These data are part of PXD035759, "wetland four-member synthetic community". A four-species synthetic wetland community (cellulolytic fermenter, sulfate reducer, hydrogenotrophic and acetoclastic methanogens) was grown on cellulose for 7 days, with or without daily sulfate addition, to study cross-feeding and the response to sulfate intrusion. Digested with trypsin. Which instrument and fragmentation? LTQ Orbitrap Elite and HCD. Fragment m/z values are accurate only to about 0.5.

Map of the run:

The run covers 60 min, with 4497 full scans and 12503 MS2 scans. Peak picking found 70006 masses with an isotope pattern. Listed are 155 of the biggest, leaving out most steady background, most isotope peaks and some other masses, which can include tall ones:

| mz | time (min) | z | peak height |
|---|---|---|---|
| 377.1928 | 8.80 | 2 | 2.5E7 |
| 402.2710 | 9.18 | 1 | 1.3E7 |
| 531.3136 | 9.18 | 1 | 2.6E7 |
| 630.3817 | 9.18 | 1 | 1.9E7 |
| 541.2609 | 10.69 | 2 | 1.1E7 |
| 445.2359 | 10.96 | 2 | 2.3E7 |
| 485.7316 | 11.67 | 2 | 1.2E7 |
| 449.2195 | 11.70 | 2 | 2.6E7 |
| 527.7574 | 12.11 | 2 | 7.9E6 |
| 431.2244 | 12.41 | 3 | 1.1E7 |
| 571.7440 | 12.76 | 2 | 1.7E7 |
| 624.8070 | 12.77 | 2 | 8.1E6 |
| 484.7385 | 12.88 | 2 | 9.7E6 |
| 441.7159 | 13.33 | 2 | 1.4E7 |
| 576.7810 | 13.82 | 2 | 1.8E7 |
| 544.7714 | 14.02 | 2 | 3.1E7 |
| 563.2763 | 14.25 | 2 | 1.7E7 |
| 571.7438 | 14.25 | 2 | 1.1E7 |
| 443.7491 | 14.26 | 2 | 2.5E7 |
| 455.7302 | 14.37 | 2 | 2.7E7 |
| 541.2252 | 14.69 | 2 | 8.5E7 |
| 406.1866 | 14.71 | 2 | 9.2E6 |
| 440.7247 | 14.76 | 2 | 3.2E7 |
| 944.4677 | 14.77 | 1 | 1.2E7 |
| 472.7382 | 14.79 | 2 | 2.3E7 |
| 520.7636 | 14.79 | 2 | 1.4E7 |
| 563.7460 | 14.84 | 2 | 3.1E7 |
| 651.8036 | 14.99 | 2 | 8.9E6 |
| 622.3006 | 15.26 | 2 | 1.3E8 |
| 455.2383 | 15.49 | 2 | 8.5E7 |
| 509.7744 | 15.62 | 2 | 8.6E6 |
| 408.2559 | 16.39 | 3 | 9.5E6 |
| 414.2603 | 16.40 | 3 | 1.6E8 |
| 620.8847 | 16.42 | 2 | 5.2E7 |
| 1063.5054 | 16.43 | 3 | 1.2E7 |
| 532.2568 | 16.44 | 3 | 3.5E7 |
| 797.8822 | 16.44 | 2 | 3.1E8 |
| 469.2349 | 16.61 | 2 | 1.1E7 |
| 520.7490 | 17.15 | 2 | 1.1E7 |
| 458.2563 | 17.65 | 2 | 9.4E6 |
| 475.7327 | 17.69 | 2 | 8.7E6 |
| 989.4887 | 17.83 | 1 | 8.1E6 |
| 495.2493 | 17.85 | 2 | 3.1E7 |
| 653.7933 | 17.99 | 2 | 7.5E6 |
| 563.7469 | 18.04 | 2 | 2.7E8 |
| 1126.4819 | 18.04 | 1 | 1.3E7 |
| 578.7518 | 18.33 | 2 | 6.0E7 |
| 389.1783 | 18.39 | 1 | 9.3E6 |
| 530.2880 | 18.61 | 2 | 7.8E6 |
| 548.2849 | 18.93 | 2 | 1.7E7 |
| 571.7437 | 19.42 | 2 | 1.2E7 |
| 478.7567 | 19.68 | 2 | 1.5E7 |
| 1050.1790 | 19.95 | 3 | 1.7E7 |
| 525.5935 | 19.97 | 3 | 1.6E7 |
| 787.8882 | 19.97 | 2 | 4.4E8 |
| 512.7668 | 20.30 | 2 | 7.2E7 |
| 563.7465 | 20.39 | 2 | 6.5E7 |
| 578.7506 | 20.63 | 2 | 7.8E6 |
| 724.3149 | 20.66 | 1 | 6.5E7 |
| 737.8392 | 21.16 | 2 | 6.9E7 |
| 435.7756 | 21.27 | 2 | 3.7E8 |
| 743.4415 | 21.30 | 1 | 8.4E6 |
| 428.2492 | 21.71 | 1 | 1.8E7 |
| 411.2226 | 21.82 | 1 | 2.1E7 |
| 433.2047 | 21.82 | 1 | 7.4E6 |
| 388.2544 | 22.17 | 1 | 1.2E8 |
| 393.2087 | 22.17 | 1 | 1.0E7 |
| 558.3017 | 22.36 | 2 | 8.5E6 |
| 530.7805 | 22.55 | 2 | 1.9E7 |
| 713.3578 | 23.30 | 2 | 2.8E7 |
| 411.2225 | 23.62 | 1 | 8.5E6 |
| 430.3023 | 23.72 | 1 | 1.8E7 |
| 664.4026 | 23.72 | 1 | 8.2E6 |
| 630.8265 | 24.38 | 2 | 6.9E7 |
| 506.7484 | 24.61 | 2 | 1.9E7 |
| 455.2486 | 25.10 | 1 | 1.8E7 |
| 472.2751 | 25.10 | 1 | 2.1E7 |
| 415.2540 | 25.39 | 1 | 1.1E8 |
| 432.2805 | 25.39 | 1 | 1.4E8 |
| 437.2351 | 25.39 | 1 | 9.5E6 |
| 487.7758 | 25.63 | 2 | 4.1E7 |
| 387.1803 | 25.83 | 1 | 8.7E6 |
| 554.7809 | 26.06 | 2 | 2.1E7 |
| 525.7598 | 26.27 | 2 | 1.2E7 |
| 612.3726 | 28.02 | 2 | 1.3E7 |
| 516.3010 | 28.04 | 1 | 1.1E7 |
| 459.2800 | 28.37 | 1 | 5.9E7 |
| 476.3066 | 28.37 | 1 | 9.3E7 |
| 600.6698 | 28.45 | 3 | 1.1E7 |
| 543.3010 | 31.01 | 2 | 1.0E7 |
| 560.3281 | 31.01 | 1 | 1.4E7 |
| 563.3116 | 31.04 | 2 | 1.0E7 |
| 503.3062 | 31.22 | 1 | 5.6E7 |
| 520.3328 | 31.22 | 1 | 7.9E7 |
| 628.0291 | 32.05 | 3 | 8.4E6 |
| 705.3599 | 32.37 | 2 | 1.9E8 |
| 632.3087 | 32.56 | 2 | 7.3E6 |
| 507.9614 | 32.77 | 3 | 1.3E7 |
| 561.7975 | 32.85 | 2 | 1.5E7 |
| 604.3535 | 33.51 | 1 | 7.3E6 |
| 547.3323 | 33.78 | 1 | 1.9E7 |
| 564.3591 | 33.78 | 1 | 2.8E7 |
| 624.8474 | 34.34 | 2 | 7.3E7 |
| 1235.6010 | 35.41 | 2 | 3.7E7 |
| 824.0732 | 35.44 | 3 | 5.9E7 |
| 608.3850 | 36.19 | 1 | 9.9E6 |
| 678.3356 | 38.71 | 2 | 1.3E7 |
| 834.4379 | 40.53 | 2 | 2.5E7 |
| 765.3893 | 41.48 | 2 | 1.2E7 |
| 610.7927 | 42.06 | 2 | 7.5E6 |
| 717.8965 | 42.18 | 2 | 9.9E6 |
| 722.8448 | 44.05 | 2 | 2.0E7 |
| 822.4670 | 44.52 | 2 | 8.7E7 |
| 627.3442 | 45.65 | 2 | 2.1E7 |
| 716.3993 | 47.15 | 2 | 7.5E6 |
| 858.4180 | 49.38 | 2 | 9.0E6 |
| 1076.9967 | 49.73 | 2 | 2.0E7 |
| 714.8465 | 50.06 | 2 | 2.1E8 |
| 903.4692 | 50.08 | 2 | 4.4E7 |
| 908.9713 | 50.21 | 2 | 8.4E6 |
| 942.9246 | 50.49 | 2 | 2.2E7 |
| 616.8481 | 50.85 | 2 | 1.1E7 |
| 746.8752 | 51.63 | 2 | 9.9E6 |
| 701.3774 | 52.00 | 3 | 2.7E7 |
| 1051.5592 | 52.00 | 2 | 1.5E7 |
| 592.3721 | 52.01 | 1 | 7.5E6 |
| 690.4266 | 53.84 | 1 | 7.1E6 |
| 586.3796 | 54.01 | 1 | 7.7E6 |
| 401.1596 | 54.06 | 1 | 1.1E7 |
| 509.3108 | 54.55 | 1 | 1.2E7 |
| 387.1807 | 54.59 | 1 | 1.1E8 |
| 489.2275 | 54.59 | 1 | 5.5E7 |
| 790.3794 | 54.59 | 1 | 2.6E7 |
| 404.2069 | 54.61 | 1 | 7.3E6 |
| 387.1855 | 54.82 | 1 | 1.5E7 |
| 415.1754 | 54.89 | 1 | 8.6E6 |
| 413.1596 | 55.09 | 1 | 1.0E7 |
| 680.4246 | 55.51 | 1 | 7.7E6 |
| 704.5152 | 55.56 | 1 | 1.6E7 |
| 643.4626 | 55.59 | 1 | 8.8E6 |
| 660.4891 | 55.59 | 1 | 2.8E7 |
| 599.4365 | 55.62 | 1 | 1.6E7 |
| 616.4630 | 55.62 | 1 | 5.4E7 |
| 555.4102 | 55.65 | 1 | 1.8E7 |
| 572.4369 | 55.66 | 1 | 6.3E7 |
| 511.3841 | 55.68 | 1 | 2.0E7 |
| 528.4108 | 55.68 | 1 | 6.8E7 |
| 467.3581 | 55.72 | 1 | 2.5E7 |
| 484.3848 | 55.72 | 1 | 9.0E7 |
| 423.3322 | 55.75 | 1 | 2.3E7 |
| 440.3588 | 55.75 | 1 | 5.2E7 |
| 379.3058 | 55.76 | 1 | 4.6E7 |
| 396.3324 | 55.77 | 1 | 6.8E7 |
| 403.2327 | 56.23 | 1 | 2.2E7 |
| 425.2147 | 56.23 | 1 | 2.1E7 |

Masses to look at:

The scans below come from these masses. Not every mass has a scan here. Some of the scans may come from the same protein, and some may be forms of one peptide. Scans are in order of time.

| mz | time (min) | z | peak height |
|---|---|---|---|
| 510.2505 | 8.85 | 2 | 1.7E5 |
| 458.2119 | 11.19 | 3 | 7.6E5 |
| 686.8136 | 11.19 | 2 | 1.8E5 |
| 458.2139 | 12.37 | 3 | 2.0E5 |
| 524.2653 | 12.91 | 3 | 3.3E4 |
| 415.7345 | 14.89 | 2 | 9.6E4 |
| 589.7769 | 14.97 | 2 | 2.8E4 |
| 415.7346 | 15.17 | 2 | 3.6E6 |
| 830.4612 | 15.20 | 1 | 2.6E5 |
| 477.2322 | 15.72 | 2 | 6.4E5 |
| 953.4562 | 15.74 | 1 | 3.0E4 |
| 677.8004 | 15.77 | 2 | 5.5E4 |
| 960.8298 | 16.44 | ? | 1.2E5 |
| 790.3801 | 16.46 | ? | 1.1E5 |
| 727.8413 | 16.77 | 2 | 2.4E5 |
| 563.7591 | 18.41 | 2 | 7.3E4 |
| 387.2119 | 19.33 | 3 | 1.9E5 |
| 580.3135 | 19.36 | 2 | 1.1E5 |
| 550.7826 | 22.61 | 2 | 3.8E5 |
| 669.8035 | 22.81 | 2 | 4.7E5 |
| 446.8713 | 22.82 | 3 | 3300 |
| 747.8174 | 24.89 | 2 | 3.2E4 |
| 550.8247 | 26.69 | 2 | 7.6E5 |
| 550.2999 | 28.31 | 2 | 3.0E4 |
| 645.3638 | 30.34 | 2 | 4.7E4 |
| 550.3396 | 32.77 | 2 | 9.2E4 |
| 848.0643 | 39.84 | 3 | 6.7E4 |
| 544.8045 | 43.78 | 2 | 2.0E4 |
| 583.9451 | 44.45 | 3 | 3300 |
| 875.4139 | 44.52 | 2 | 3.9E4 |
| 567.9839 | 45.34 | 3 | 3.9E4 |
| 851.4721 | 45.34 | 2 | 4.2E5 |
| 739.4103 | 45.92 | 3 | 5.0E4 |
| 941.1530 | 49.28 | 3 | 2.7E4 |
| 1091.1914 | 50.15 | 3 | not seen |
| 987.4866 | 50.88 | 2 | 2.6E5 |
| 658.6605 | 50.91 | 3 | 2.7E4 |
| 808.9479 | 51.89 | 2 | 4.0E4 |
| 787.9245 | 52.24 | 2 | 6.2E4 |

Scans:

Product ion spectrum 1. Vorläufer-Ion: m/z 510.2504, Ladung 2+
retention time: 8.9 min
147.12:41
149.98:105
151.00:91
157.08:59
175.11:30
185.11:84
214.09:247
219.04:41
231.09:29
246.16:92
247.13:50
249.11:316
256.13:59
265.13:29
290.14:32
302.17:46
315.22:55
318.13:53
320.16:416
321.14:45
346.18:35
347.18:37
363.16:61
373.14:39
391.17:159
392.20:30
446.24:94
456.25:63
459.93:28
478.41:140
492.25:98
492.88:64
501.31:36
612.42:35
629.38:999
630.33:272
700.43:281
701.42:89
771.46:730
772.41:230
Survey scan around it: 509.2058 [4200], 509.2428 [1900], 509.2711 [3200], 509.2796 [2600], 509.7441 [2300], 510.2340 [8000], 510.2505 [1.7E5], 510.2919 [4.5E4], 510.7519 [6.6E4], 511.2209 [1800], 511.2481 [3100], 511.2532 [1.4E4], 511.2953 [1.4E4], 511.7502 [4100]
Shortlist:
#1 TM(+15.99)AAPANATR: 98%
From: LUD domain-containing protein (Ccel_2993, B8I8V5)
Marked peaks:
- 175.11: y1
- 347.18: y3
- 629.38: y6
- 315.22: y6^2
- 700.43: y7
- 771.46: y8
- 459.93: y9^2
- 249.11: b2
- 320.16: b3
- 391.17: b4
- 157.08: y1-18
- 612.42: y6-17
- 231.09: b2-18
- 302.17: b3-18
- 373.14: b4-18
- 363.16: a4
- 501.31: precursor-18^2
- 392.20: b4 iso1
- 630.33: y6 iso1
- 701.42: y7 iso1
- 772.41: y8 iso1

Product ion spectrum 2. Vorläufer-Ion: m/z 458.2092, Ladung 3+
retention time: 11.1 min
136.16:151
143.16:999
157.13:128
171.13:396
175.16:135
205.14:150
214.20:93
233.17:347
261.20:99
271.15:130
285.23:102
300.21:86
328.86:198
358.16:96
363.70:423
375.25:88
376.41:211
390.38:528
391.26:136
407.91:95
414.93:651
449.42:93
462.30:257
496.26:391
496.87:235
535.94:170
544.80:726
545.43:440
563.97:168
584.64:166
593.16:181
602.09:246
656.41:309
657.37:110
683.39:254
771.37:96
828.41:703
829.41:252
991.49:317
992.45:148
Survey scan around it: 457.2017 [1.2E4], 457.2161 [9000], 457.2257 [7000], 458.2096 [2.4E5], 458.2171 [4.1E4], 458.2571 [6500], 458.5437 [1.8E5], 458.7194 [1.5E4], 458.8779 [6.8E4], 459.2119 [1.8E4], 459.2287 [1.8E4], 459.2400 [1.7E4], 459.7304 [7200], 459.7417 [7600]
Shortlist:
#1 AVNPYGDGHASER: 90%
From: UDP-N-acetylglucosamine 2-epimerase (non-hydrolyzing) (Ccel_0262, B8I569)
Marked peaks:
- 175.16: y1
- 391.26: y3
- 462.30: y4
- 300.21: y5^2
- 656.41: y6
- 328.86: y6^2
- 771.37: y7
- 828.41: y8
- 414.93: y8^2
- 991.49: y9
- 496.26: y9^2
- 544.80: y10^2
- 363.70: y10^3
- 602.09: y11^2
- 171.13: b2
- 285.23: b3
- 157.13: y1-18
- 143.16: a2
- 136.16: Imm-Y
- 657.37: y6 iso1
- 829.41: y8 iso1
- 992.45: y9 iso1

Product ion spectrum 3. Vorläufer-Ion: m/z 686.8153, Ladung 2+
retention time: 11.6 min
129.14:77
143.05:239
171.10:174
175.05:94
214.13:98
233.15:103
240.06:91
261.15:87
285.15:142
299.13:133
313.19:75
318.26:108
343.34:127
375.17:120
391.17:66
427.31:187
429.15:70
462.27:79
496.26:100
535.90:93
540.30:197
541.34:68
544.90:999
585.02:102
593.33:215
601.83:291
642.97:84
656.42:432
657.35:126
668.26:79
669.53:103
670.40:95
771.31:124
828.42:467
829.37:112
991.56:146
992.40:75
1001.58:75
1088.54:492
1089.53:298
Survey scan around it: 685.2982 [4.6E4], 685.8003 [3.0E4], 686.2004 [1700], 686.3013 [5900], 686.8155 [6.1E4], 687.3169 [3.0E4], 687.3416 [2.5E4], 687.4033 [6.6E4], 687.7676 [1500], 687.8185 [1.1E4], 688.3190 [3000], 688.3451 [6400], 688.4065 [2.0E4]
The same neutral mass as scan 2, in a different charge state and at about the same time. Shared peaks include that scan's y4, y6, y7, y8, y9, y9^2, y10^2 and y11^2.
Shortlist:
#1 AVNPYGDGHASER: 99%
From: UDP-N-acetylglucosamine 2-epimerase (non-hydrolyzing) (Ccel_0262, B8I569)
Marked peaks:
- 175.05: y1
- 391.17: y3
- 462.27: y4
- 656.42: y6
- 771.31: y7
- 828.42: y8
- 991.56: y9
- 496.26: y9^2
- 1088.54: y10
- 544.90: y10^2
- 601.83: y11^2
- 171.10: b2
- 285.15: b3
- 143.05: a2
- 657.35: y6 iso1
- 829.37: y8 iso1
- 992.40: y9 iso1
- 1089.53: y10 iso1

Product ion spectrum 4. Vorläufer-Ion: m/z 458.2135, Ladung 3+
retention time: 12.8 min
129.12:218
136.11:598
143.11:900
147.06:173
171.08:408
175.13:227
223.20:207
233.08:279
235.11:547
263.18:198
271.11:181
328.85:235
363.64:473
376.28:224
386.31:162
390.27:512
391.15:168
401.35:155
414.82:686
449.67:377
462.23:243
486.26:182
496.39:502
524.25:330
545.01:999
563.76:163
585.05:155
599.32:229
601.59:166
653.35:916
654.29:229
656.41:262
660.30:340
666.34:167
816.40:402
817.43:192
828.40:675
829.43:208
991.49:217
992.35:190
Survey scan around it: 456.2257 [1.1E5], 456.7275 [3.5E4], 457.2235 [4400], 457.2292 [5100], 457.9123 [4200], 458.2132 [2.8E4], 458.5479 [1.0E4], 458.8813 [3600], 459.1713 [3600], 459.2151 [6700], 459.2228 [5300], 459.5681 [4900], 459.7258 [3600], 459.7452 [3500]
The same neutral mass as scan 3, in a different charge state. Recurring here: that scan's y1, y4, y6, y8, y9, y9^2, y10^2 and y11^2.
Shortlist:
#1 AVNPYGDGHASER: 99%
From: UDP-N-acetylglucosamine 2-epimerase (non-hydrolyzing) (Ccel_0262, B8I569)
Marked peaks:
- 175.13: y1
- 462.23: y4
- 599.32: y5
- 656.41: y6
- 328.85: y6^2
- 386.31: y7^2
- 828.40: y8
- 414.82: y8^2
- 991.49: y9
- 496.39: y9^2
- 545.01: y10^2
- 363.64: y10^3
- 601.59: y11^2
- 171.08: b2
- 143.11: a2
- 136.11: Imm-Y
- 829.43: y8 iso1

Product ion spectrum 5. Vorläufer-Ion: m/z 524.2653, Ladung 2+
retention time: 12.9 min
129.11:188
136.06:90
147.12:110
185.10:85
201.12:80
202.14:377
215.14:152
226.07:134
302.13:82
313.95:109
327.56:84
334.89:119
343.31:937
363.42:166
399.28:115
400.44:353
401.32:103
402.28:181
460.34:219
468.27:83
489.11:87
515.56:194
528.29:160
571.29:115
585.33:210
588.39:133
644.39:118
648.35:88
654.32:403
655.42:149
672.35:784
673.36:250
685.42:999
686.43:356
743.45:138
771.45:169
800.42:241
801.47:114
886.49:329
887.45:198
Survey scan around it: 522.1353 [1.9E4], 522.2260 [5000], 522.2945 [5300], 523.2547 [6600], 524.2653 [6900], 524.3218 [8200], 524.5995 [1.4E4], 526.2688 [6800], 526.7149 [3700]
Shortlist: no confident match

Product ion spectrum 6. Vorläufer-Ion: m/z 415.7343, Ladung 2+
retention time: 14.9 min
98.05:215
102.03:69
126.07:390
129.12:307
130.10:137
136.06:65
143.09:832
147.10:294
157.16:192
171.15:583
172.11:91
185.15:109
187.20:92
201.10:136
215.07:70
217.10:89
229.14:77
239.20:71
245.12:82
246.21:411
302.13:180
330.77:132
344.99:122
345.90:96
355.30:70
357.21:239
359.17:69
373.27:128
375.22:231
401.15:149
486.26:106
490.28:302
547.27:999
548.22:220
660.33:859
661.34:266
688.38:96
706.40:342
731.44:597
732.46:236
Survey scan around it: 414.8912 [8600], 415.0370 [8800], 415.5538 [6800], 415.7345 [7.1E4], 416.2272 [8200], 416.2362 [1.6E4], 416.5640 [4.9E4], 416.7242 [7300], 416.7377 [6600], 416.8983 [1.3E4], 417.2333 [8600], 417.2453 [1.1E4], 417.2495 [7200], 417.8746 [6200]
Shortlist:
#1 VAIGDEVK: 99%
From: Biotin/lipoyl attachment domain-containing protein (Ccel_1737, B8I2U5)
Marked peaks:
- 147.10: y1
- 246.21: y2
- 375.22: y3
- 490.28: y4
- 547.27: y5
- 660.33: y6
- 330.77: y6^2
- 731.44: y7
- 171.15: b2
- 129.12: y1-18
- 229.14: y2-17
- 143.09: a2
- 357.21: y3-18 or y7-18^2
- 548.22: y5 iso1
- 661.34: y6 iso1
- 732.46: y7 iso1

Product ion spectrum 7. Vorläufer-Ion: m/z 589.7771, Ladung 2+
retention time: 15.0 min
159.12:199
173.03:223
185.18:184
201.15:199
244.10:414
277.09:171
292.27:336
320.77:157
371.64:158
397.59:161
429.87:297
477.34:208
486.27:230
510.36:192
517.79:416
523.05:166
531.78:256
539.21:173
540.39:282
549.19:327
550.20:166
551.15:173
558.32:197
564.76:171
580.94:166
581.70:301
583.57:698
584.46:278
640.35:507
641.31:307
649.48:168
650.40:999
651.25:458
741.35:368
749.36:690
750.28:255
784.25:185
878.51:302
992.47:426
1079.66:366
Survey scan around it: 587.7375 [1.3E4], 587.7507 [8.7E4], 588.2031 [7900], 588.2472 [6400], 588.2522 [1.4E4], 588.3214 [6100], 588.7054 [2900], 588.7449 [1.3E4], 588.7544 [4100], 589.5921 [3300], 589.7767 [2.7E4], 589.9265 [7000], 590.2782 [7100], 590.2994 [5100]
Shortlist:
#1 VSNEVTNEMR: 99%
From: ABC transporter related (Ccel_0343, B8I5R2)
Marked peaks:
- 549.19: y4
- 650.40: y5
- 749.36: y6
- 878.51: y7
- 992.47: y8
- 1079.66: y9
- 540.39: y9^2
- 159.12: a2
- 580.94: precursor-18^2
- 581.70: precursor-17^2
- 651.25: y5 iso1
- 750.28: y6 iso1

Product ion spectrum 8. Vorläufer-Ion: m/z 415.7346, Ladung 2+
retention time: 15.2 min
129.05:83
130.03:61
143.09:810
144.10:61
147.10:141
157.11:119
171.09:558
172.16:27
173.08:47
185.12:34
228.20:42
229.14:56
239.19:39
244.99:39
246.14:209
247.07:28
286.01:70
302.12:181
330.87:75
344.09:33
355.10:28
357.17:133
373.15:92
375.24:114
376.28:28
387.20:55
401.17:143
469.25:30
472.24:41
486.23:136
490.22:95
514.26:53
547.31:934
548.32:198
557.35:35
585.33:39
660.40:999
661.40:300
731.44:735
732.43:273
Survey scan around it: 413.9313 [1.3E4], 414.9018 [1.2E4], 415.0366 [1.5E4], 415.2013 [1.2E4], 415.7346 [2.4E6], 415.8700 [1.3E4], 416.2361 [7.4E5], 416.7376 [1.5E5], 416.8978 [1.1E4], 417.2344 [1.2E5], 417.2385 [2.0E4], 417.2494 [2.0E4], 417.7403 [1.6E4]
Same precursor as scan 6 and at about the same time. Recurring here: that scan's y1, y2, y3, y4, y5, y6, y6^2 and y7.
Shortlist:
#1 VAIGDEVK: 99%
From: Biotin/lipoyl attachment domain-containing protein (Ccel_1737, B8I2U5)
Marked peaks:
- 147.10: y1
- 246.14: y2
- 375.24: y3
- 490.22: y4
- 547.31: y5
- 660.40: y6
- 330.87: y6^2
- 731.44: y7
- 171.09: b2
- 585.33: b6
- 129.05: y1-18
- 228.20: y2-18
- 229.14: y2-17
- 472.24: y4-18
- 143.09: a2
- 557.35: a6
- 357.17: y3-18 or y7-18^2
- 376.28: y3 iso1
- 548.32: y5 iso1
- 661.40: y6 iso1
- 732.43: y7 iso1

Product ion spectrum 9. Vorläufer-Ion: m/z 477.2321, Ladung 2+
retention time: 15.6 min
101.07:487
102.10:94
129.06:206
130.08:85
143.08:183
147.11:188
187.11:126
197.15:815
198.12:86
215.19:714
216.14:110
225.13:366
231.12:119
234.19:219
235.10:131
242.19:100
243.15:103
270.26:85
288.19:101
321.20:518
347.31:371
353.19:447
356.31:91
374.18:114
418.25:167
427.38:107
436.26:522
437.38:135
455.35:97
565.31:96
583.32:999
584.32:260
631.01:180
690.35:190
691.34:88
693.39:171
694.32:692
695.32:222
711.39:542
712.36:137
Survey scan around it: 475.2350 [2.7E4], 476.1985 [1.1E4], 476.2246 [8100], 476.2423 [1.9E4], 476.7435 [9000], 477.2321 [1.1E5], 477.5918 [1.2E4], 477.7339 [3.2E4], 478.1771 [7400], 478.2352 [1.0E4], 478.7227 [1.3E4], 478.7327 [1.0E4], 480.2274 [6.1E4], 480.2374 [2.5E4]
Shortlist:
#1 ELQFDSSK: 99%
From: Methionyl-tRNA formyltransferase (fmt, B8I255)
Marked peaks:
- 147.11: y1
- 234.19: y2
- 321.20: y3
- 436.26: y4
- 583.32: y5
- 711.39: y6
- 356.31: y6^2
- 243.15: b2
- 129.06: y1-18
- 418.25: y4-18
- 565.31: y5-18
- 693.39: y6-18
- 225.13: b2-18
- 353.19: b3-18
- 215.19: a2
- 437.38: y4 iso1
- 584.32: y5 iso1
- 712.36: y6 iso1

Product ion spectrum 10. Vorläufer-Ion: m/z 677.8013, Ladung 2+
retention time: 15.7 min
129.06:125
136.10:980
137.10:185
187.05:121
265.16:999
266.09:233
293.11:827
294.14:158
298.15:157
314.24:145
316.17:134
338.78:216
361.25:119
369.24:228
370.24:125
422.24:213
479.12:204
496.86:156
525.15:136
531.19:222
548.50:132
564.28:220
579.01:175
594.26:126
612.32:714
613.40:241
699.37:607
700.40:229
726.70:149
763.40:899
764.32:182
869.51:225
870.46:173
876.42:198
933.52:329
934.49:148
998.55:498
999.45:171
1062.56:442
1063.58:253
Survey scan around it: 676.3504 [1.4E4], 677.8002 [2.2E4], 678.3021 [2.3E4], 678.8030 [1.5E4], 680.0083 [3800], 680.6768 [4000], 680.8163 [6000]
Shortlist:
#1 YEEGLSPEQM(+15.99)R: 99%
From: LUD domain-containing protein (Ccel_2993, B8I8V5)
Marked peaks:
- 338.78: y5^2
- 763.40: y6
- 876.42: y7
- 933.52: y8
- 1062.56: y9
- 293.11: b2
- 422.24: b3
- 479.12: b4
- 265.16: a2
- 564.28: a5
- 764.32: y6 iso1
- 934.49: y8 iso1
- 1063.58: y9 iso1

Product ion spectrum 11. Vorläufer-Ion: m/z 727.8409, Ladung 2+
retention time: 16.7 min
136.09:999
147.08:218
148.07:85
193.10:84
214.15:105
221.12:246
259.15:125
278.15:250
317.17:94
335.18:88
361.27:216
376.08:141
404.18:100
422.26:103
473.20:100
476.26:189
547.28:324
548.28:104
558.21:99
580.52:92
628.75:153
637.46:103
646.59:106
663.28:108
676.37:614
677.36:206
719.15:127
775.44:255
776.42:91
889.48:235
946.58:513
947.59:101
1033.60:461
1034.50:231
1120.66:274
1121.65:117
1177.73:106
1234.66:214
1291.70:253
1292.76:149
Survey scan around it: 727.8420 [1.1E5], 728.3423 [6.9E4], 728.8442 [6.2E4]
Shortlist:
#1 YGGGSSGNVEADTIK: 99%
From: Uncharacterized protein (Ccel_1512, B8I238)
Marked peaks:
- 147.08: y1
- 361.27: y3
- 476.26: y4
- 547.28: y5
- 676.37: y6
- 775.44: y7
- 889.48: y8
- 946.58: y9
- 1033.60: y10
- 1120.66: y11
- 1177.73: y12
- 1234.66: y13
- 1291.70: y14
- 646.59: y14^2
- 221.12: b2
- 278.15: b3
- 335.18: b4
- 422.26: b5
- 637.46: y14-18^2
- 317.17: b4-18
- 404.18: b5-18
- 663.28: b8-17
- 193.10: a2
- 719.15: precursor-18^2
- 677.36: y6 iso1
- 776.42: y7 iso1
- 947.59: y9 iso1
- 1034.50: y10 iso1
- 1121.65: y11 iso1
- 1292.76: y14 iso1

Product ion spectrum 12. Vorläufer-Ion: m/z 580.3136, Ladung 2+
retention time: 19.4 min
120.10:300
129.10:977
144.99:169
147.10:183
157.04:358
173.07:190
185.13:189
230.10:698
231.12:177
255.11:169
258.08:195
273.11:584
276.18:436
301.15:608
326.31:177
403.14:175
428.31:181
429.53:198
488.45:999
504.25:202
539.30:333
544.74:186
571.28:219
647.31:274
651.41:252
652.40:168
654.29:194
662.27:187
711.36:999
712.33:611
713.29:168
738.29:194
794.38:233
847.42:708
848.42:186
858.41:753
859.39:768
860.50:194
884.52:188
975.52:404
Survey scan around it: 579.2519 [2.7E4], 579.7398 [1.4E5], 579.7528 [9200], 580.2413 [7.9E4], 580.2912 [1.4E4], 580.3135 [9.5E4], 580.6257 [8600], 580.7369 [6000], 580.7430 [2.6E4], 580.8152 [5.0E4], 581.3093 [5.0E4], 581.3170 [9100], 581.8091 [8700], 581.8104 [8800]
Shortlist:
#1 ALKDIDIDEK: 99%
From: Signal recognition particle protein (ffh, B8I7T1)
Marked peaks:
- 147.10: y1
- 276.18: y2
- 504.25: y4
- 847.42: y7
- 975.52: y8
- 488.45: y8^2
- 544.74: y9^2
- 185.13: b2
- 428.31: b4
- 884.52: b8
- 129.10: y1-18
- 258.08: y2-18
- 157.04: a2
- 571.28: precursor-18^2
- 848.42: y7 iso1

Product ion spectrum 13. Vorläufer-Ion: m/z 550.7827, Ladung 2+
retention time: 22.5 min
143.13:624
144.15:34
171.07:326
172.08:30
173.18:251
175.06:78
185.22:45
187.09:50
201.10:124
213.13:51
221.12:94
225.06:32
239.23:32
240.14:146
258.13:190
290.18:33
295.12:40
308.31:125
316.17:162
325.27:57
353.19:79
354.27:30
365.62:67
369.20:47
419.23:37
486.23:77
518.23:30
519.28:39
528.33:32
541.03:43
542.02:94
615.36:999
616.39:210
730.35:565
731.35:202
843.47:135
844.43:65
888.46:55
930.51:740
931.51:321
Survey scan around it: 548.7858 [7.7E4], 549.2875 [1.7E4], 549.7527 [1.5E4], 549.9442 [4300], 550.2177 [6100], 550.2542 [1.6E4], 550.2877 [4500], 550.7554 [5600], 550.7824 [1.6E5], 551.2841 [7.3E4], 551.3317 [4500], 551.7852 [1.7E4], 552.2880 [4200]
Shortlist:
#1 AVSIDPVEDR: 99%
From: Uncharacterized protein (Ccel_1512, B8I238)
Marked peaks:
- 175.06: y1
- 290.18: y2
- 419.23: y3
- 518.23: y4
- 615.36: y5
- 308.31: y5^2
- 730.35: y6
- 365.62: y6^2
- 843.47: y7
- 930.51: y8
- 171.07: b2
- 258.13: b3
- 486.23: b5
- 240.14: b3-18
- 353.19: b4-18
- 143.13: a2
- 542.02: precursor-18^2
- 616.39: y5 iso1
- 731.35: y6 iso1
- 844.43: y7 iso1
- 931.51: y8 iso1

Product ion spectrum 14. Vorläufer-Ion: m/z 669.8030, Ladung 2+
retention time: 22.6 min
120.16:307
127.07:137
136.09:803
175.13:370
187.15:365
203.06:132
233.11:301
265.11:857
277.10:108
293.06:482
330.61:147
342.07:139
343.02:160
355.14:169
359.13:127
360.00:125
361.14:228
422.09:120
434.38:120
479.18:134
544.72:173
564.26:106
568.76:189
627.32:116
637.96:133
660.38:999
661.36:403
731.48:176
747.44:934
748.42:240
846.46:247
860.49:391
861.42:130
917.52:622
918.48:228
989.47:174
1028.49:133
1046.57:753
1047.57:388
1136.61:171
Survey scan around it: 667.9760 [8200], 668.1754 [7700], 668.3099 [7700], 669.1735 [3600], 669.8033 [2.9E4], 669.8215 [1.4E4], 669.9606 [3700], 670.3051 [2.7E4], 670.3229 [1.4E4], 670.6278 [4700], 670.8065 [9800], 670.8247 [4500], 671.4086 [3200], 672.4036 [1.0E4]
Compared with scan 10, the neutral mass is about 16.00 Da lighter. Shared peaks include scan 10's b2, b3 and b4. Moved by the same mass: scan 10's y6 to 747.44, y7 to 860.49, y8 to 917.52, y9 to 1046.57.
Shortlist:
#1 YEEGLSPEQMR: 99%
From: LUD domain-containing protein (Ccel_2993, B8I8V5)
Marked peaks:
- 175.13: y1
- 434.38: y3
- 660.38: y5
- 747.44: y6
- 860.49: y7
- 917.52: y8
- 1046.57: y9
- 293.06: b2
- 422.09: b3
- 479.18: b4
- 1028.49: y9-18
- 265.11: a2
- 748.42: y6 iso1
- 861.42: y7 iso1
- 918.48: y8 iso1
- 1047.57: y9 iso1

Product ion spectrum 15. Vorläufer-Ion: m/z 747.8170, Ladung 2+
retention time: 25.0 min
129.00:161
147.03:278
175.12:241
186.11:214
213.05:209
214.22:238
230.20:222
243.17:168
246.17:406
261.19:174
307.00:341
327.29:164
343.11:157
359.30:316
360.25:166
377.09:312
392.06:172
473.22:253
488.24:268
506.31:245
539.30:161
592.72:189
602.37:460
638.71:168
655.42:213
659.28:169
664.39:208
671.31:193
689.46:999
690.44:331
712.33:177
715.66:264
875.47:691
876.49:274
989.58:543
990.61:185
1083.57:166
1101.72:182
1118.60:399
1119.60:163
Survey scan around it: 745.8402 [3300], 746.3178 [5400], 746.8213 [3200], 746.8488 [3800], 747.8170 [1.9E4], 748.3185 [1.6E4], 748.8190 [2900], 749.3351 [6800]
Shortlist:
#1 NDM(+15.99)ENWSENIAR: 99%
From: a variant or close relative of Phenylacetate-coenzyme A ligase (Ccel_0669, B8I7C5)
Marked peaks:
- 175.12: y1
- 246.17: y2
- 359.30: y3
- 473.22: y4
- 602.37: y5
- 689.46: y6
- 875.47: y7
- 989.58: y8
- 1118.60: y9
- 230.20: b2
- 377.09: b3
- 506.31: b4
- 671.31: y6-18
- 213.05: b2-17
- 488.24: b4-18
- 690.44: y6 iso1
- 876.49: y7 iso1
- 990.61: y8 iso1
- 1119.60: y9 iso1

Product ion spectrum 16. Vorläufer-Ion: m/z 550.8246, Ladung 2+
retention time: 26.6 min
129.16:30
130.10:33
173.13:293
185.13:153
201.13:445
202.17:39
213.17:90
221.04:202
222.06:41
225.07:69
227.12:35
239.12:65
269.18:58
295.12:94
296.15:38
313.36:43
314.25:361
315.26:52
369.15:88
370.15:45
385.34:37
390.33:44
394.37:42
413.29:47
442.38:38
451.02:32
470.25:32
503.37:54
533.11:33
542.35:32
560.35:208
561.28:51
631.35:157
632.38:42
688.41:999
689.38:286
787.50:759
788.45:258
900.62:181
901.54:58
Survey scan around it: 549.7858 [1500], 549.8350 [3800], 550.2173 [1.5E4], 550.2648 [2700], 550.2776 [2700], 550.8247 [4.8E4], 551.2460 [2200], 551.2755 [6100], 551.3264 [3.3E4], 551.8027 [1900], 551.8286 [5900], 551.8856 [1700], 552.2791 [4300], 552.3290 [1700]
Shortlist:
#1 SLIVGAGINTR: 99%
From: IMP dehydrogenase/GMP reductase (Ccel_0394, B8I5W2)
Marked peaks:
- 390.33: y3
- 503.37: y4
- 560.35: y5
- 631.35: y6
- 688.41: y7
- 787.50: y8
- 394.37: y8^2
- 900.62: y9
- 451.02: y9^2
- 201.13: b2
- 314.25: b3
- 413.29: b4
- 470.25: b5
- 173.13: a2
- 385.34: a4
- 561.28: y5 iso1
- 632.38: y6 iso1
- 689.38: y7 iso1
- 788.45: y8 iso1
- 901.54: y9 iso1

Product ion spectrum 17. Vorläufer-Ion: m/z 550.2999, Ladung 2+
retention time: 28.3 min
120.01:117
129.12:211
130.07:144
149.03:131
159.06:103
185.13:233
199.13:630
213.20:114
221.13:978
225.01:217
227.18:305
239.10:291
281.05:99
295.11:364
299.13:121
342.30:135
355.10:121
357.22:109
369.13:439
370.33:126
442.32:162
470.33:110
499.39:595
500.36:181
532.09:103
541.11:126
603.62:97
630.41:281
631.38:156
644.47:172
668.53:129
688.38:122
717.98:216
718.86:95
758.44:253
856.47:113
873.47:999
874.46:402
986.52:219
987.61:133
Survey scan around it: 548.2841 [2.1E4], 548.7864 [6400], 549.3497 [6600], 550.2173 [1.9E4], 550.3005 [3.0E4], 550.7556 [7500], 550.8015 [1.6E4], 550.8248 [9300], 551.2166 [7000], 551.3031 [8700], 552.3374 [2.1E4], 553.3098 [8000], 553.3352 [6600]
Shortlist:
#1 ILDQMGPGLR: 99%
From: AMP-dependent synthetase and ligase (Ccel_0896, B8I8N5)
Marked peaks:
- 442.32: y4
- 499.39: y5
- 630.41: y6
- 758.44: y7
- 873.47: y8
- 986.52: y9
- 227.18: b2
- 342.30: b3
- 470.33: b4
- 856.47: y8-17
- 199.13: a2
- 500.36: y5 iso1
- 874.46: y8 iso1
- 987.61: y9 iso1

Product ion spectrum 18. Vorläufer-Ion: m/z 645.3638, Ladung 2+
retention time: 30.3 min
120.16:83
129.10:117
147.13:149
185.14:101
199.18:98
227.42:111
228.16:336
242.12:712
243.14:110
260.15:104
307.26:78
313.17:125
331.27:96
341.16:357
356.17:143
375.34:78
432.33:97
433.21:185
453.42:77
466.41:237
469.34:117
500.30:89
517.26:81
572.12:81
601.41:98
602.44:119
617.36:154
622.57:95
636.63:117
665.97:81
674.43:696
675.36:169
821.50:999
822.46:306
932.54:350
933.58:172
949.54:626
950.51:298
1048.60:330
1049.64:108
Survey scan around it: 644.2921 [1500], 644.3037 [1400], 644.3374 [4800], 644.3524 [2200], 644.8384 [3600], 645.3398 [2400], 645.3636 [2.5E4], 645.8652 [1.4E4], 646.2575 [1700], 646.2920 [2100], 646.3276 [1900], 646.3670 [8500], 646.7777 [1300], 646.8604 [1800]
Shortlist:
#1 GAIVQFGGQTAIK: 99%
From: Carbamoyl phosphate synthase large chain (carB, B8I773)
Marked peaks:
- 147.13: y1
- 260.15: y2
- 331.27: y3
- 432.33: y4
- 617.36: y6
- 674.43: y7
- 821.50: y8
- 949.54: y9
- 1048.60: y10
- 129.10: b2
- 242.12: b3
- 341.16: b4
- 469.34: b5
- 932.54: y9-17
- 466.41: y9-18^2
- 313.17: a4 or y3-18
- 636.63: precursor-18^2
- 120.16: Imm-F
- 675.36: y7 iso1
- 822.46: y8 iso1
- 933.58: y9-17 iso1
- 950.51: y9 iso1
- 1049.64: y10 iso1

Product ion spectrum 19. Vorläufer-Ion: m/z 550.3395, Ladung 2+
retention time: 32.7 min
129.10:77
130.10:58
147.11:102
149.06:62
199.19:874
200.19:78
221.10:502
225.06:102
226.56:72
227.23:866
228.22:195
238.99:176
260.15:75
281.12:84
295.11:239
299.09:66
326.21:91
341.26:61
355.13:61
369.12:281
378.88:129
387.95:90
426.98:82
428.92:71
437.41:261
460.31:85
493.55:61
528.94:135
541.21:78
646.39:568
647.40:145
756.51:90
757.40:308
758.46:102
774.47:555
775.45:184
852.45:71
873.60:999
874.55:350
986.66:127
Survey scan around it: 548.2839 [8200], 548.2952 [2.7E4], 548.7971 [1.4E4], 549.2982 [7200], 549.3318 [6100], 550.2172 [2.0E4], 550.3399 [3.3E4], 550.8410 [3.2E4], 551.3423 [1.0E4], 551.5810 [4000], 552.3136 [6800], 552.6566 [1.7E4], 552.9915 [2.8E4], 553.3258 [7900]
Shortlist:
#1 LLVQGESLIK: 99%
From: AMP-dependent synthetase and ligase (Ccel_0896, B8I8N5)
Marked peaks:
- 147.11: y1
- 260.15: y2
- 460.31: y4
- 295.11: y5^2
- 646.39: y6
- 774.47: y7
- 387.95: y7^2
- 873.60: y8
- 986.66: y9
- 227.23: b2
- 326.21: b3
- 129.10: y1-18
- 756.51: y7-18
- 757.40: y7-17
- 378.88: y7-18^2
- 199.19: a2
- 437.41: y8^2 or b4-17
- 647.40: y6 iso1
- 758.46: y7-17 iso1
- 775.45: y7 iso1
- 874.55: y8 iso1

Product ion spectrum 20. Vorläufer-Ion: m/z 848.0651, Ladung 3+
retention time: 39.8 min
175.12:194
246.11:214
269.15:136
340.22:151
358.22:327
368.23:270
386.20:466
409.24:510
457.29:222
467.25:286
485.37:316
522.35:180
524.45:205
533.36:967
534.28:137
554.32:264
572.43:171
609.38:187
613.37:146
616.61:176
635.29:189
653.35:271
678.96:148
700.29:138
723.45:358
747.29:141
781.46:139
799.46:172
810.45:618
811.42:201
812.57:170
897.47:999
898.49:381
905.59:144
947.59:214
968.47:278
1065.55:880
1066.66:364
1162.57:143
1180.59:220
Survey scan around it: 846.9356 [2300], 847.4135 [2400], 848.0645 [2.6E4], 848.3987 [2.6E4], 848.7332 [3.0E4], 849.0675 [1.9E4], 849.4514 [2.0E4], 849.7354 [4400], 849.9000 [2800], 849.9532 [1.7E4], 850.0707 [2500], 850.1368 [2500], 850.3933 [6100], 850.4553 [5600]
Shortlist: no peptide assigned

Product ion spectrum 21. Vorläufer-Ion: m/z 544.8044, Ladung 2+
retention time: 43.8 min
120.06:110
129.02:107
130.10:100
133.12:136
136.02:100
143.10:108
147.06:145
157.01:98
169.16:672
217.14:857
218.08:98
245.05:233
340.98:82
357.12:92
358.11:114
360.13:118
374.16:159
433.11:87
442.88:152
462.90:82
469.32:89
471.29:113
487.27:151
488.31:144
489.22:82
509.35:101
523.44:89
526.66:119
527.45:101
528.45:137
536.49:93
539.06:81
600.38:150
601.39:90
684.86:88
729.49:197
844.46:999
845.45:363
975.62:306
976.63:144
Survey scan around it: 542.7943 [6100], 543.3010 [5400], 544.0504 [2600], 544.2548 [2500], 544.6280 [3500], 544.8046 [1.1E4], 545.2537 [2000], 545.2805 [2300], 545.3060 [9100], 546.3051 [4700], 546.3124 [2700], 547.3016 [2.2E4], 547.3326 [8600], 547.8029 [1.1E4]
Shortlist:
#1 LMDELLNIK: 99%
From: Signal recognition particle protein (ffh, B8I7T1)
Marked peaks:
- 147.06: y1
- 374.16: y3
- 487.27: y4
- 600.38: y5
- 729.49: y6
- 844.46: y7
- 975.62: y8
- 245.05: b2
- 360.13: b3
- 129.02: y1-18
- 469.32: y4-18
- 217.14: a2
- 845.45: y7 iso1
- 976.63: y8 iso1

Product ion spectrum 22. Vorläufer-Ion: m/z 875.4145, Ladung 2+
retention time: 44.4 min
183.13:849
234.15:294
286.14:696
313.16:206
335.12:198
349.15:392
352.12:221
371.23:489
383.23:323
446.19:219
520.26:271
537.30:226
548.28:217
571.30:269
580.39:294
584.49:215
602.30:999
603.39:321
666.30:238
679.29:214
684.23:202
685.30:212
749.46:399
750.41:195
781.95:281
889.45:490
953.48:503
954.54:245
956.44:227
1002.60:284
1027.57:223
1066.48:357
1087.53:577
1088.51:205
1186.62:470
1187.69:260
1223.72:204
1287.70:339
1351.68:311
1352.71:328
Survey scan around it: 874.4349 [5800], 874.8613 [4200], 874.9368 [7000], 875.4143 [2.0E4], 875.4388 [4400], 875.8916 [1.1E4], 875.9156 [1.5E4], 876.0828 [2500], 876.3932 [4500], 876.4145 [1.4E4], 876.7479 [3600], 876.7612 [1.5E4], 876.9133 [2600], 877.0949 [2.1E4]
Shortlist:
#1 MGPIGDLLGM(+15.99)M(+15.99)PGVDSK: 99%
From: Signal recognition particle protein (ffh, B8I7T1)
Marked peaks:
- 234.15: y2
- 349.15: y3
- 602.30: y6
- 749.46: y7
- 953.48: y9
- 1066.48: y10
- 1351.68: y13
- 286.14: b3
- 571.30: b6
- 684.23: b7
- 666.30: b7-18
- 371.23: a4
- 603.39: y6 iso1
- 750.41: y7 iso1
- 954.54: y9 iso1
- 1352.71: y13 iso1

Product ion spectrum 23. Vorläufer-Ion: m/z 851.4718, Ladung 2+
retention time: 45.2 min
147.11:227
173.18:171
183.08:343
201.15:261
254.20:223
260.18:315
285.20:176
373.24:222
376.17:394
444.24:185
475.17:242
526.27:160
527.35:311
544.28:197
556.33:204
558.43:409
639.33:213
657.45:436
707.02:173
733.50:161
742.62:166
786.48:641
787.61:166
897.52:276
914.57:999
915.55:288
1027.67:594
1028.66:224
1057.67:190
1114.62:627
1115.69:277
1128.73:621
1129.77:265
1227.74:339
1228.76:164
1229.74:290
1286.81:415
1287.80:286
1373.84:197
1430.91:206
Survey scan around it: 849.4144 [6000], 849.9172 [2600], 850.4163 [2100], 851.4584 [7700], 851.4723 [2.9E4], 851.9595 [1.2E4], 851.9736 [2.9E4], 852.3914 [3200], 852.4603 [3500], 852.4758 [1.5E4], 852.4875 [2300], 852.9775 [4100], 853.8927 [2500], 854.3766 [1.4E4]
Shortlist:
#1 ISAGSGTTIQEVNALLK: 99%
From: Signal recognition particle protein (ffh, B8I7T1)
Marked peaks:
- 147.11: y1
- 260.18: y2
- 373.24: y3
- 444.24: y4
- 558.43: y5
- 657.45: y6
- 786.48: y7
- 914.57: y8
- 1027.67: y9
- 1128.73: y10
- 1229.74: y11
- 1286.81: y12
- 1373.84: y13
- 1430.91: y14
- 201.15: b2
- 897.52: y8-17
- 707.02: y14-18^2
- 742.62: y15-18^2
- 183.08: b2-18
- 254.20: b3-18
- 556.33: b7-18
- 173.18: a2
- 787.61: y7 iso1
- 915.55: y8 iso1
- 1028.66: y9 iso1
- 1129.77: y10 iso1
- 1287.80: y12 iso1

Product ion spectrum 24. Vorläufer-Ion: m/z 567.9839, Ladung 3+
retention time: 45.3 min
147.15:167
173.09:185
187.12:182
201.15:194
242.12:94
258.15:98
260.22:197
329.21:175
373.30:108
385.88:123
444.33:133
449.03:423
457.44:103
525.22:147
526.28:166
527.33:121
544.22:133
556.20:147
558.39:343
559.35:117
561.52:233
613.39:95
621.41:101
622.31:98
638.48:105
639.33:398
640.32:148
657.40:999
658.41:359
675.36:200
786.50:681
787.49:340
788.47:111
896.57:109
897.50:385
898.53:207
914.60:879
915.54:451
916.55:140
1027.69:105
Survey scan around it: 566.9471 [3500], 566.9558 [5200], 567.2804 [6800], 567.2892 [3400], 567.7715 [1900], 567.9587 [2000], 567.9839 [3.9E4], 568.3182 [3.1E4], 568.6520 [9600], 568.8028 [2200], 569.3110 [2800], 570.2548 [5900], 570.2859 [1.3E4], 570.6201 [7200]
Same neutral mass as scan 23, in a different charge state and at about the same time. The peaks in common include that scan's y2, y3, y4, y5, y6, y7, y8 and y9.
Shortlist:
#1 ISAGSGTTIQEVNALLK: 99%
From: Signal recognition particle protein (ffh, B8I7T1)
Marked peaks:
- 147.15: y1
- 260.22: y2
- 373.30: y3
- 187.12: y3^2
- 444.33: y4
- 558.39: y5
- 657.40: y6
- 786.50: y7
- 914.60: y8
- 1027.69: y9
- 201.15: b2
- 329.21: b4
- 675.36: b8
- 242.12: y2-18
- 896.57: y8-18
- 385.88: b9-18^2
- 173.09: a2
- 559.35: y5 iso1
- 658.41: y6 iso1
- 787.49: y7 iso1
- 915.54: y8 iso1

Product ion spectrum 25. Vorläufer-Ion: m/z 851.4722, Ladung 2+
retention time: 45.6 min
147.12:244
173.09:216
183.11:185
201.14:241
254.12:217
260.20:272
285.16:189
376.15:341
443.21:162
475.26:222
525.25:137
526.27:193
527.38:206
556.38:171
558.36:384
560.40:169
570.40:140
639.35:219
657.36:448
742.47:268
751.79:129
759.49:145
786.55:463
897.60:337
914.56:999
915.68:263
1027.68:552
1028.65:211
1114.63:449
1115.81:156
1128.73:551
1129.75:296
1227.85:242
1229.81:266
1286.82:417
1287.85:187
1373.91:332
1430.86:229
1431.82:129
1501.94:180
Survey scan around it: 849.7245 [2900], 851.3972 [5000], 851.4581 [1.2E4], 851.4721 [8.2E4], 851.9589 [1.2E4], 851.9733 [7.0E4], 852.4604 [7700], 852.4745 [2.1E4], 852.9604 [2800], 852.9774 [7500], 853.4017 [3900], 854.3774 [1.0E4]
The same neutral mass as scan 24, in a different charge state and at about the same time. Recurring here: scan 24's b2, y1, y2, y5, y7, y8 and y9.
Shortlist:
#1 ISAGSGTTIQEVNALLK: 99%
From: Signal recognition particle protein (ffh, B8I7T1)
Marked peaks:
- 147.12: y1
- 260.20: y2
- 558.36: y5
- 786.55: y7
- 914.56: y8
- 1027.68: y9
- 1128.73: y10
- 1229.81: y11
- 1286.82: y12
- 1373.91: y13
- 1430.86: y14
- 1501.94: y15
- 751.79: y15^2
- 201.14: b2
- 897.60: y8-17
- 742.47: y15-18^2
- 183.11: b2-18
- 254.12: b3-18
- 556.38: b7-18
- 173.09: a2
- 657.36: y6 or b8-18
- 915.68: y8 iso1
- 1028.65: y9 iso1
- 1129.75: y10 iso1
- 1287.85: y12 iso1
- 1431.82: y14 iso1

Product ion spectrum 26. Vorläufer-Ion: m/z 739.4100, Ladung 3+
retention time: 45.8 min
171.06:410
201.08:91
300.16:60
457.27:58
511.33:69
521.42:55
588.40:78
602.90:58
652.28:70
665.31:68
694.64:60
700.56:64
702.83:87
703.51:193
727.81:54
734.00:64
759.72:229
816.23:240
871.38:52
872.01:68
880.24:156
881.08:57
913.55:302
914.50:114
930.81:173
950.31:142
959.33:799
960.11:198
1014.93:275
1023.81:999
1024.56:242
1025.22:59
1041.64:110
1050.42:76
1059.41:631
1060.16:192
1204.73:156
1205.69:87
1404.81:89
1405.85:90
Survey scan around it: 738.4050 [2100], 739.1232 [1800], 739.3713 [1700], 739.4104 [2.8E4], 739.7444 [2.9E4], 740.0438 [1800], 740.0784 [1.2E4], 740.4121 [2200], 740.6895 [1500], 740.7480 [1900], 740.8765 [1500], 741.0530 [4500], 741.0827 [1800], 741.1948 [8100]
Shortlist:
#1 VAEGTQLLTVYKPIDQLAEK: 99%
From: Periplasmic sugar-binding protein (Ccel_0054, B8I3W5)
Marked peaks:
- 588.40: y5
- 703.51: y6
- 1041.64: y9
- 521.42: y9^2
- 1204.73: y10
- 602.90: y10^2
- 1404.81: y12
- 702.83: y12^2
- 759.72: y13^2
- 816.23: y14^2
- 880.24: y15^2
- 930.81: y16^2
- 959.33: y17^2
- 1023.81: y18^2
- 1059.41: y19^2
- 171.06: b2
- 300.16: b3
- 950.31: y17-18^2
- 913.55: y8 or b9
- 1014.93: y18-18^2 or y18-17^2
- 1205.69: y10 iso1
- 1405.85: y12 iso1

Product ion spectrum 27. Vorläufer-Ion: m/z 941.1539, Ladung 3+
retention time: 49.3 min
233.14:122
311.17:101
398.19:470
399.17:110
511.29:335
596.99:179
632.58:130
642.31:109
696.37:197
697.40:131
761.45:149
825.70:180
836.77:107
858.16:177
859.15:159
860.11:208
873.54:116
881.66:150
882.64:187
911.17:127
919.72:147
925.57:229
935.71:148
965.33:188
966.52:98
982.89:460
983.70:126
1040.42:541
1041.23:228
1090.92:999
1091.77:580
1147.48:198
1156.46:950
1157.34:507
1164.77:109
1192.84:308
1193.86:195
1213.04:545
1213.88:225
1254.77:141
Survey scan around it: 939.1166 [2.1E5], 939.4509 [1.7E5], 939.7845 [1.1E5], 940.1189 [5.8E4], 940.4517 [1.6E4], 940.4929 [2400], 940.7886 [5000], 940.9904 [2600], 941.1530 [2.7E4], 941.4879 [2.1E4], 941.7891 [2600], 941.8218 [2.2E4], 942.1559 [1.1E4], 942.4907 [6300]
Shortlist:
#1 SYM(+15.99)IMTDSGGIQEEAPTLGKPVLVLR: 90%
From: UDP-N-acetylglucosamine 2-epimerase (non-hydrolyzing) (Ccel_0262, B8I569)
Marked peaks:
- 881.66: y8
- 1192.84: y11
- 596.99: y11^2
- 632.58: y12^2
- 761.45: y14^2
- 825.70: y15^2
- 982.89: y19^2
- 1040.42: y20^2
- 1090.92: y21^2
- 1156.46: y22^2
- 1213.04: y23^2
- 858.16: y24^3
- 398.19: b3
- 511.29: b4
- 642.31: b5
- 233.14: b2-18
- 399.17: b3 iso1
- 1193.86: y11 iso1

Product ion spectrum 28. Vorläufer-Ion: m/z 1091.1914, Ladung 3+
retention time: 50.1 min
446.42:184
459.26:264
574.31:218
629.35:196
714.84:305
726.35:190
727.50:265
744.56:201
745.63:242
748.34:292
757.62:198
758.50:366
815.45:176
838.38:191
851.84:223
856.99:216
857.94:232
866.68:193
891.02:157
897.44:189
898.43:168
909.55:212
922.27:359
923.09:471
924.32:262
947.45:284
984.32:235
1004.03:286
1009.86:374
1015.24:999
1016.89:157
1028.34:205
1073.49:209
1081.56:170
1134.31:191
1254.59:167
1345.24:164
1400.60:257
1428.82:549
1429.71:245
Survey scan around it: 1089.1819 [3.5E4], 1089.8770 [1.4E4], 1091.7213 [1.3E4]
Shortlist: not identified

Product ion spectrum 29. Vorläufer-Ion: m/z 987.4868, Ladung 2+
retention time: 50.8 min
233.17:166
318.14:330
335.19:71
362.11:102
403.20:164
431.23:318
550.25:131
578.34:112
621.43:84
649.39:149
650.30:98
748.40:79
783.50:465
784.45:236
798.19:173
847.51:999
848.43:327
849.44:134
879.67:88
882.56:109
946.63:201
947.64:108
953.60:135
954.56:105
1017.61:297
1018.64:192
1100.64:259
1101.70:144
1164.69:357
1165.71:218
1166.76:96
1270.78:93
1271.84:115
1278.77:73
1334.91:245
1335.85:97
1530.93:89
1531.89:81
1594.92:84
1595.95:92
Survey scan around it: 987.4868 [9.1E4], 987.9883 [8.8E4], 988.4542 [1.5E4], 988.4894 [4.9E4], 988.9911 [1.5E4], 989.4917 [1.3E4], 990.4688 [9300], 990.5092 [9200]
Shortlist:
#1 DTYPYGLFAVPM(+15.99)SEIVR: 90%
From: Phenylacetate-coenzyme A ligase (Ccel_0669, B8I7C5)
Marked peaks:
- 847.51: y7
- 946.63: y8
- 1017.61: y9
- 1164.69: y10
- 1334.91: y12
- 1594.92: y14
- 798.19: y14^2
- 879.67: y15^2
- 362.11: b3-18
- 848.43: y7 iso1
- 947.64: y8 iso1
- 1018.64: y9 iso1
- 1165.71: y10 iso1
- 1335.85: y12 iso1
- 1595.95: y14 iso1

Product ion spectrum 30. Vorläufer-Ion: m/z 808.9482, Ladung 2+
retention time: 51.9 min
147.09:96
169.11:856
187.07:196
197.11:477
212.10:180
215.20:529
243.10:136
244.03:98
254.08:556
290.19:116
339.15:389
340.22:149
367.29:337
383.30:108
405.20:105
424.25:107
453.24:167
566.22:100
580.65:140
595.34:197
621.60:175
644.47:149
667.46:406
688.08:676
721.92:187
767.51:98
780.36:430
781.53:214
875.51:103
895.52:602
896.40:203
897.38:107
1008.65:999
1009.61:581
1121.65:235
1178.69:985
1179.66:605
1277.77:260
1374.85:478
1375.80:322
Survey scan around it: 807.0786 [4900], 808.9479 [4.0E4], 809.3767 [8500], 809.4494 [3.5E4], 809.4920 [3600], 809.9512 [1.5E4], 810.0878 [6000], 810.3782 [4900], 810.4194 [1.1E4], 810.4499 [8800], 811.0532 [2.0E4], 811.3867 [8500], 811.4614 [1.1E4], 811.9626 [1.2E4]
Shortlist:
#1 EIPVGILDITLYRD: 99%
From: Bifunctional protein PyrR (pyrR, B8I768)
Marked peaks:
- 290.19: y2
- 453.24: y3
- 566.22: y4
- 667.46: y5
- 780.36: y6
- 895.52: y7
- 1008.65: y8
- 1121.65: y9
- 1178.69: y10
- 1277.77: y11
- 1374.85: y12
- 688.08: y12^2
- 243.10: b2
- 340.22: b3
- 215.20: a2
- 781.53: y6 iso1
- 896.40: y7 iso1
- 1009.61: y8 iso1
- 1179.66: y10 iso1
- 1375.80: y12 iso1

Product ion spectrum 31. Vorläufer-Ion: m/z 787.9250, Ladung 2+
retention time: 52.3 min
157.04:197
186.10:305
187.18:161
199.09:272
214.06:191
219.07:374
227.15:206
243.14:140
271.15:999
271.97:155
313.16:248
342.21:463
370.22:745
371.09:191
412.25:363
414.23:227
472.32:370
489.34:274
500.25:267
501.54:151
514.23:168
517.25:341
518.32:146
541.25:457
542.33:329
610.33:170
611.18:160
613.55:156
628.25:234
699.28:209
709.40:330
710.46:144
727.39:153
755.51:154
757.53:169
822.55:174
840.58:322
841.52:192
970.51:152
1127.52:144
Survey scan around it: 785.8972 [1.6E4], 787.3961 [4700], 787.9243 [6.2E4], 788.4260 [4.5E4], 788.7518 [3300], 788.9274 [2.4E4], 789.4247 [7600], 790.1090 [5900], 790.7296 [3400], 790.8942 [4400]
Shortlist:
#1 GVNVFPSQVESVLLS: 90%
From: Phenylacetate-coenzyme A ligase (Ccel_0669, B8I7C5)
Marked peaks:
- 219.07: y2
- 518.32: y5
- 157.04: b2
- 271.15: b3
- 370.22: b4
- 517.25: b5
- 414.23: y4-17
- 1127.52: b11-17
- 243.14: a3
- 342.21: a4
- 489.34: a5
- 500.25: b5-17 or y5-18
- 371.09: b4 iso1

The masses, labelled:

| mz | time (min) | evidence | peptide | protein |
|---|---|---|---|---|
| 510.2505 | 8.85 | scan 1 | TM(+15.99)AAPANATR | LUD domain-containing protein (B8I8V5) |
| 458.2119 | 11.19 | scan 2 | AVNPYGDGHASER | UDP-N-acetylglucosamine 2-epimerase (non-hydrolyzing) (B8I569) |
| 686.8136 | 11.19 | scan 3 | AVNPYGDGHASER | UDP-N-acetylglucosamine 2-epimerase (non-hydrolyzing) (B8I569) |
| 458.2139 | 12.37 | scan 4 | AVNPYGDGHASER | UDP-N-acetylglucosamine 2-epimerase (non-hydrolyzing) (B8I569) |
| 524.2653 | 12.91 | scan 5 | not assigned | - |
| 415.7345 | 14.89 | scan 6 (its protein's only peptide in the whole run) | VAIGDEVK | Biotin/lipoyl attachment domain-containing protein (B8I2U5) (rests on one peptide) |
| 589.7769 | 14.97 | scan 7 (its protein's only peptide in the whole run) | VSNEVTNEMR | ABC transporter related (B8I5R2) (rests on one peptide) |
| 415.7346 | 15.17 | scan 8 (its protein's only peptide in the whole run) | VAIGDEVK | Biotin/lipoyl attachment domain-containing protein (B8I2U5) (rests on one peptide) |
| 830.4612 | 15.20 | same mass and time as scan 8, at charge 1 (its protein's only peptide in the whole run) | VAIGDEVK | Biotin/lipoyl attachment domain-containing protein (B8I2U5) (rests on one peptide) |
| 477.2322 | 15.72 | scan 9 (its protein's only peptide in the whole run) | ELQFDSSK | fmt (rests on one peptide) |
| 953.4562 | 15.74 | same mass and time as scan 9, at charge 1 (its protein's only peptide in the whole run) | ELQFDSSK | fmt (rests on one peptide) |
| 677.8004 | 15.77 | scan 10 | YEEGLSPEQM(+15.99)R | LUD domain-containing protein (B8I8V5) |
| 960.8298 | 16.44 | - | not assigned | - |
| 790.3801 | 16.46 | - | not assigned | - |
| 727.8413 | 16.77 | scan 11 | YGGGSSGNVEADTIK | Uncharacterized protein (B8I238) |
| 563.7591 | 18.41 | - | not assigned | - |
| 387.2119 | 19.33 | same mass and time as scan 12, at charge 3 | ALKDIDIDEK | ffh |
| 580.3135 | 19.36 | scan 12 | ALKDIDIDEK | ffh |
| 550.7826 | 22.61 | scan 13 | AVSIDPVEDR | Uncharacterized protein (B8I238) |
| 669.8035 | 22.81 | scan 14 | YEEGLSPEQMR | LUD domain-containing protein (B8I8V5) |
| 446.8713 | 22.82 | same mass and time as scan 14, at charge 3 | YEEGLSPEQMR | LUD domain-containing protein (B8I8V5) |
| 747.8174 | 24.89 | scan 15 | NDM(+15.99)ENWSENIAR | a variant or close relative of Phenylacetate-coenzyme A ligase (B8I7C5) |
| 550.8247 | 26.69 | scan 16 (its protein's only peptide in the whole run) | SLIVGAGINTR | IMP dehydrogenase/GMP reductase (B8I5W2) (rests on one peptide) |
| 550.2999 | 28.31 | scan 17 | ILDQMGPGLR | AMP-dependent synthetase and ligase (B8I8N5) |
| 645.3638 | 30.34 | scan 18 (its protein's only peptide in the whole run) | GAIVQFGGQTAIK | carB (rests on one peptide) |
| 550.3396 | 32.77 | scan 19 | LLVQGESLIK | AMP-dependent synthetase and ligase (B8I8N5) |
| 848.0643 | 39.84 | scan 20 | not assigned | - |
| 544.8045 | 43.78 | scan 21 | LMDELLNIK | ffh |
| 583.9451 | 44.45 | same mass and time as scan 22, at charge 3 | MGPIGDLLGM(+15.99)M(+15.99)PGVDSK | ffh |
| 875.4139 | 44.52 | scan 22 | MGPIGDLLGM(+15.99)M(+15.99)PGVDSK | ffh |
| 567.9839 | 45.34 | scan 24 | ISAGSGTTIQEVNALLK | ffh |
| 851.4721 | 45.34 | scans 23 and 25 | ISAGSGTTIQEVNALLK | ffh |
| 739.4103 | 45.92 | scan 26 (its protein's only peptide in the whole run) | VAEGTQLLTVYKPIDQLAEK | Periplasmic sugar-binding protein (B8I3W5) (rests on one peptide) |
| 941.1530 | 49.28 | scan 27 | SYM(+15.99)IMTDSGGIQEEAPTLGKPVLVLR | UDP-N-acetylglucosamine 2-epimerase (non-hydrolyzing) (B8I569) |
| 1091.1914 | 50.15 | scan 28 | not assigned | - |
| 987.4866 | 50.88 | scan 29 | DTYPYGLFAVPM(+15.99)SEIVR | Phenylacetate-coenzyme A ligase (B8I7C5) |
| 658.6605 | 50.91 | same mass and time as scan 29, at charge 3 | DTYPYGLFAVPM(+15.99)SEIVR | Phenylacetate-coenzyme A ligase (B8I7C5) |
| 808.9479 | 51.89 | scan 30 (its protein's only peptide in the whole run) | EIPVGILDITLYRD | pyrR (rests on one peptide) |
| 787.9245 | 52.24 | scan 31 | GVNVFPSQVESVLLS | Phenylacetate-coenzyme A ligase (B8I7C5) |

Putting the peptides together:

- Scans 1, 10 and 14: 2 peptides of LUD domain-containing protein (Ccel_2993, B8I8V5). These scans cover residues 78-88 and 155-164 of its 224 residues.
- Scans 2, 3, 4 and 27: 2 peptides of UDP-N-acetylglucosamine 2-epimerase (non-hydrolyzing) (Ccel_0262, B8I569). These scans cover residues 660-685 and 729-741 of its 762 residues.
- Scans 11 and 13: 2 peptides of Uncharacterized protein (Ccel_1512, B8I238). These scans cover residues 138-147 and 738-752 of its 1203 residues.
- Scans 12, 21, 22, 23, 24 and 25: 4 peptides of Signal recognition particle protein (ffh, B8I7T1). These scans cover residues 202-210, 344-370 and 401-417 of its 448 residues.
- Scans 15, 29 and 31: 3 peptides of Phenylacetate-coenzyme A ligase (Ccel_0669, B8I7C5) or of its close relatives.
- Scans 17 and 19: 2 peptides of AMP-dependent synthetase and ligase (Ccel_0896, B8I8N5). These scans cover residues 176-185 and 342-351 of its 606 residues.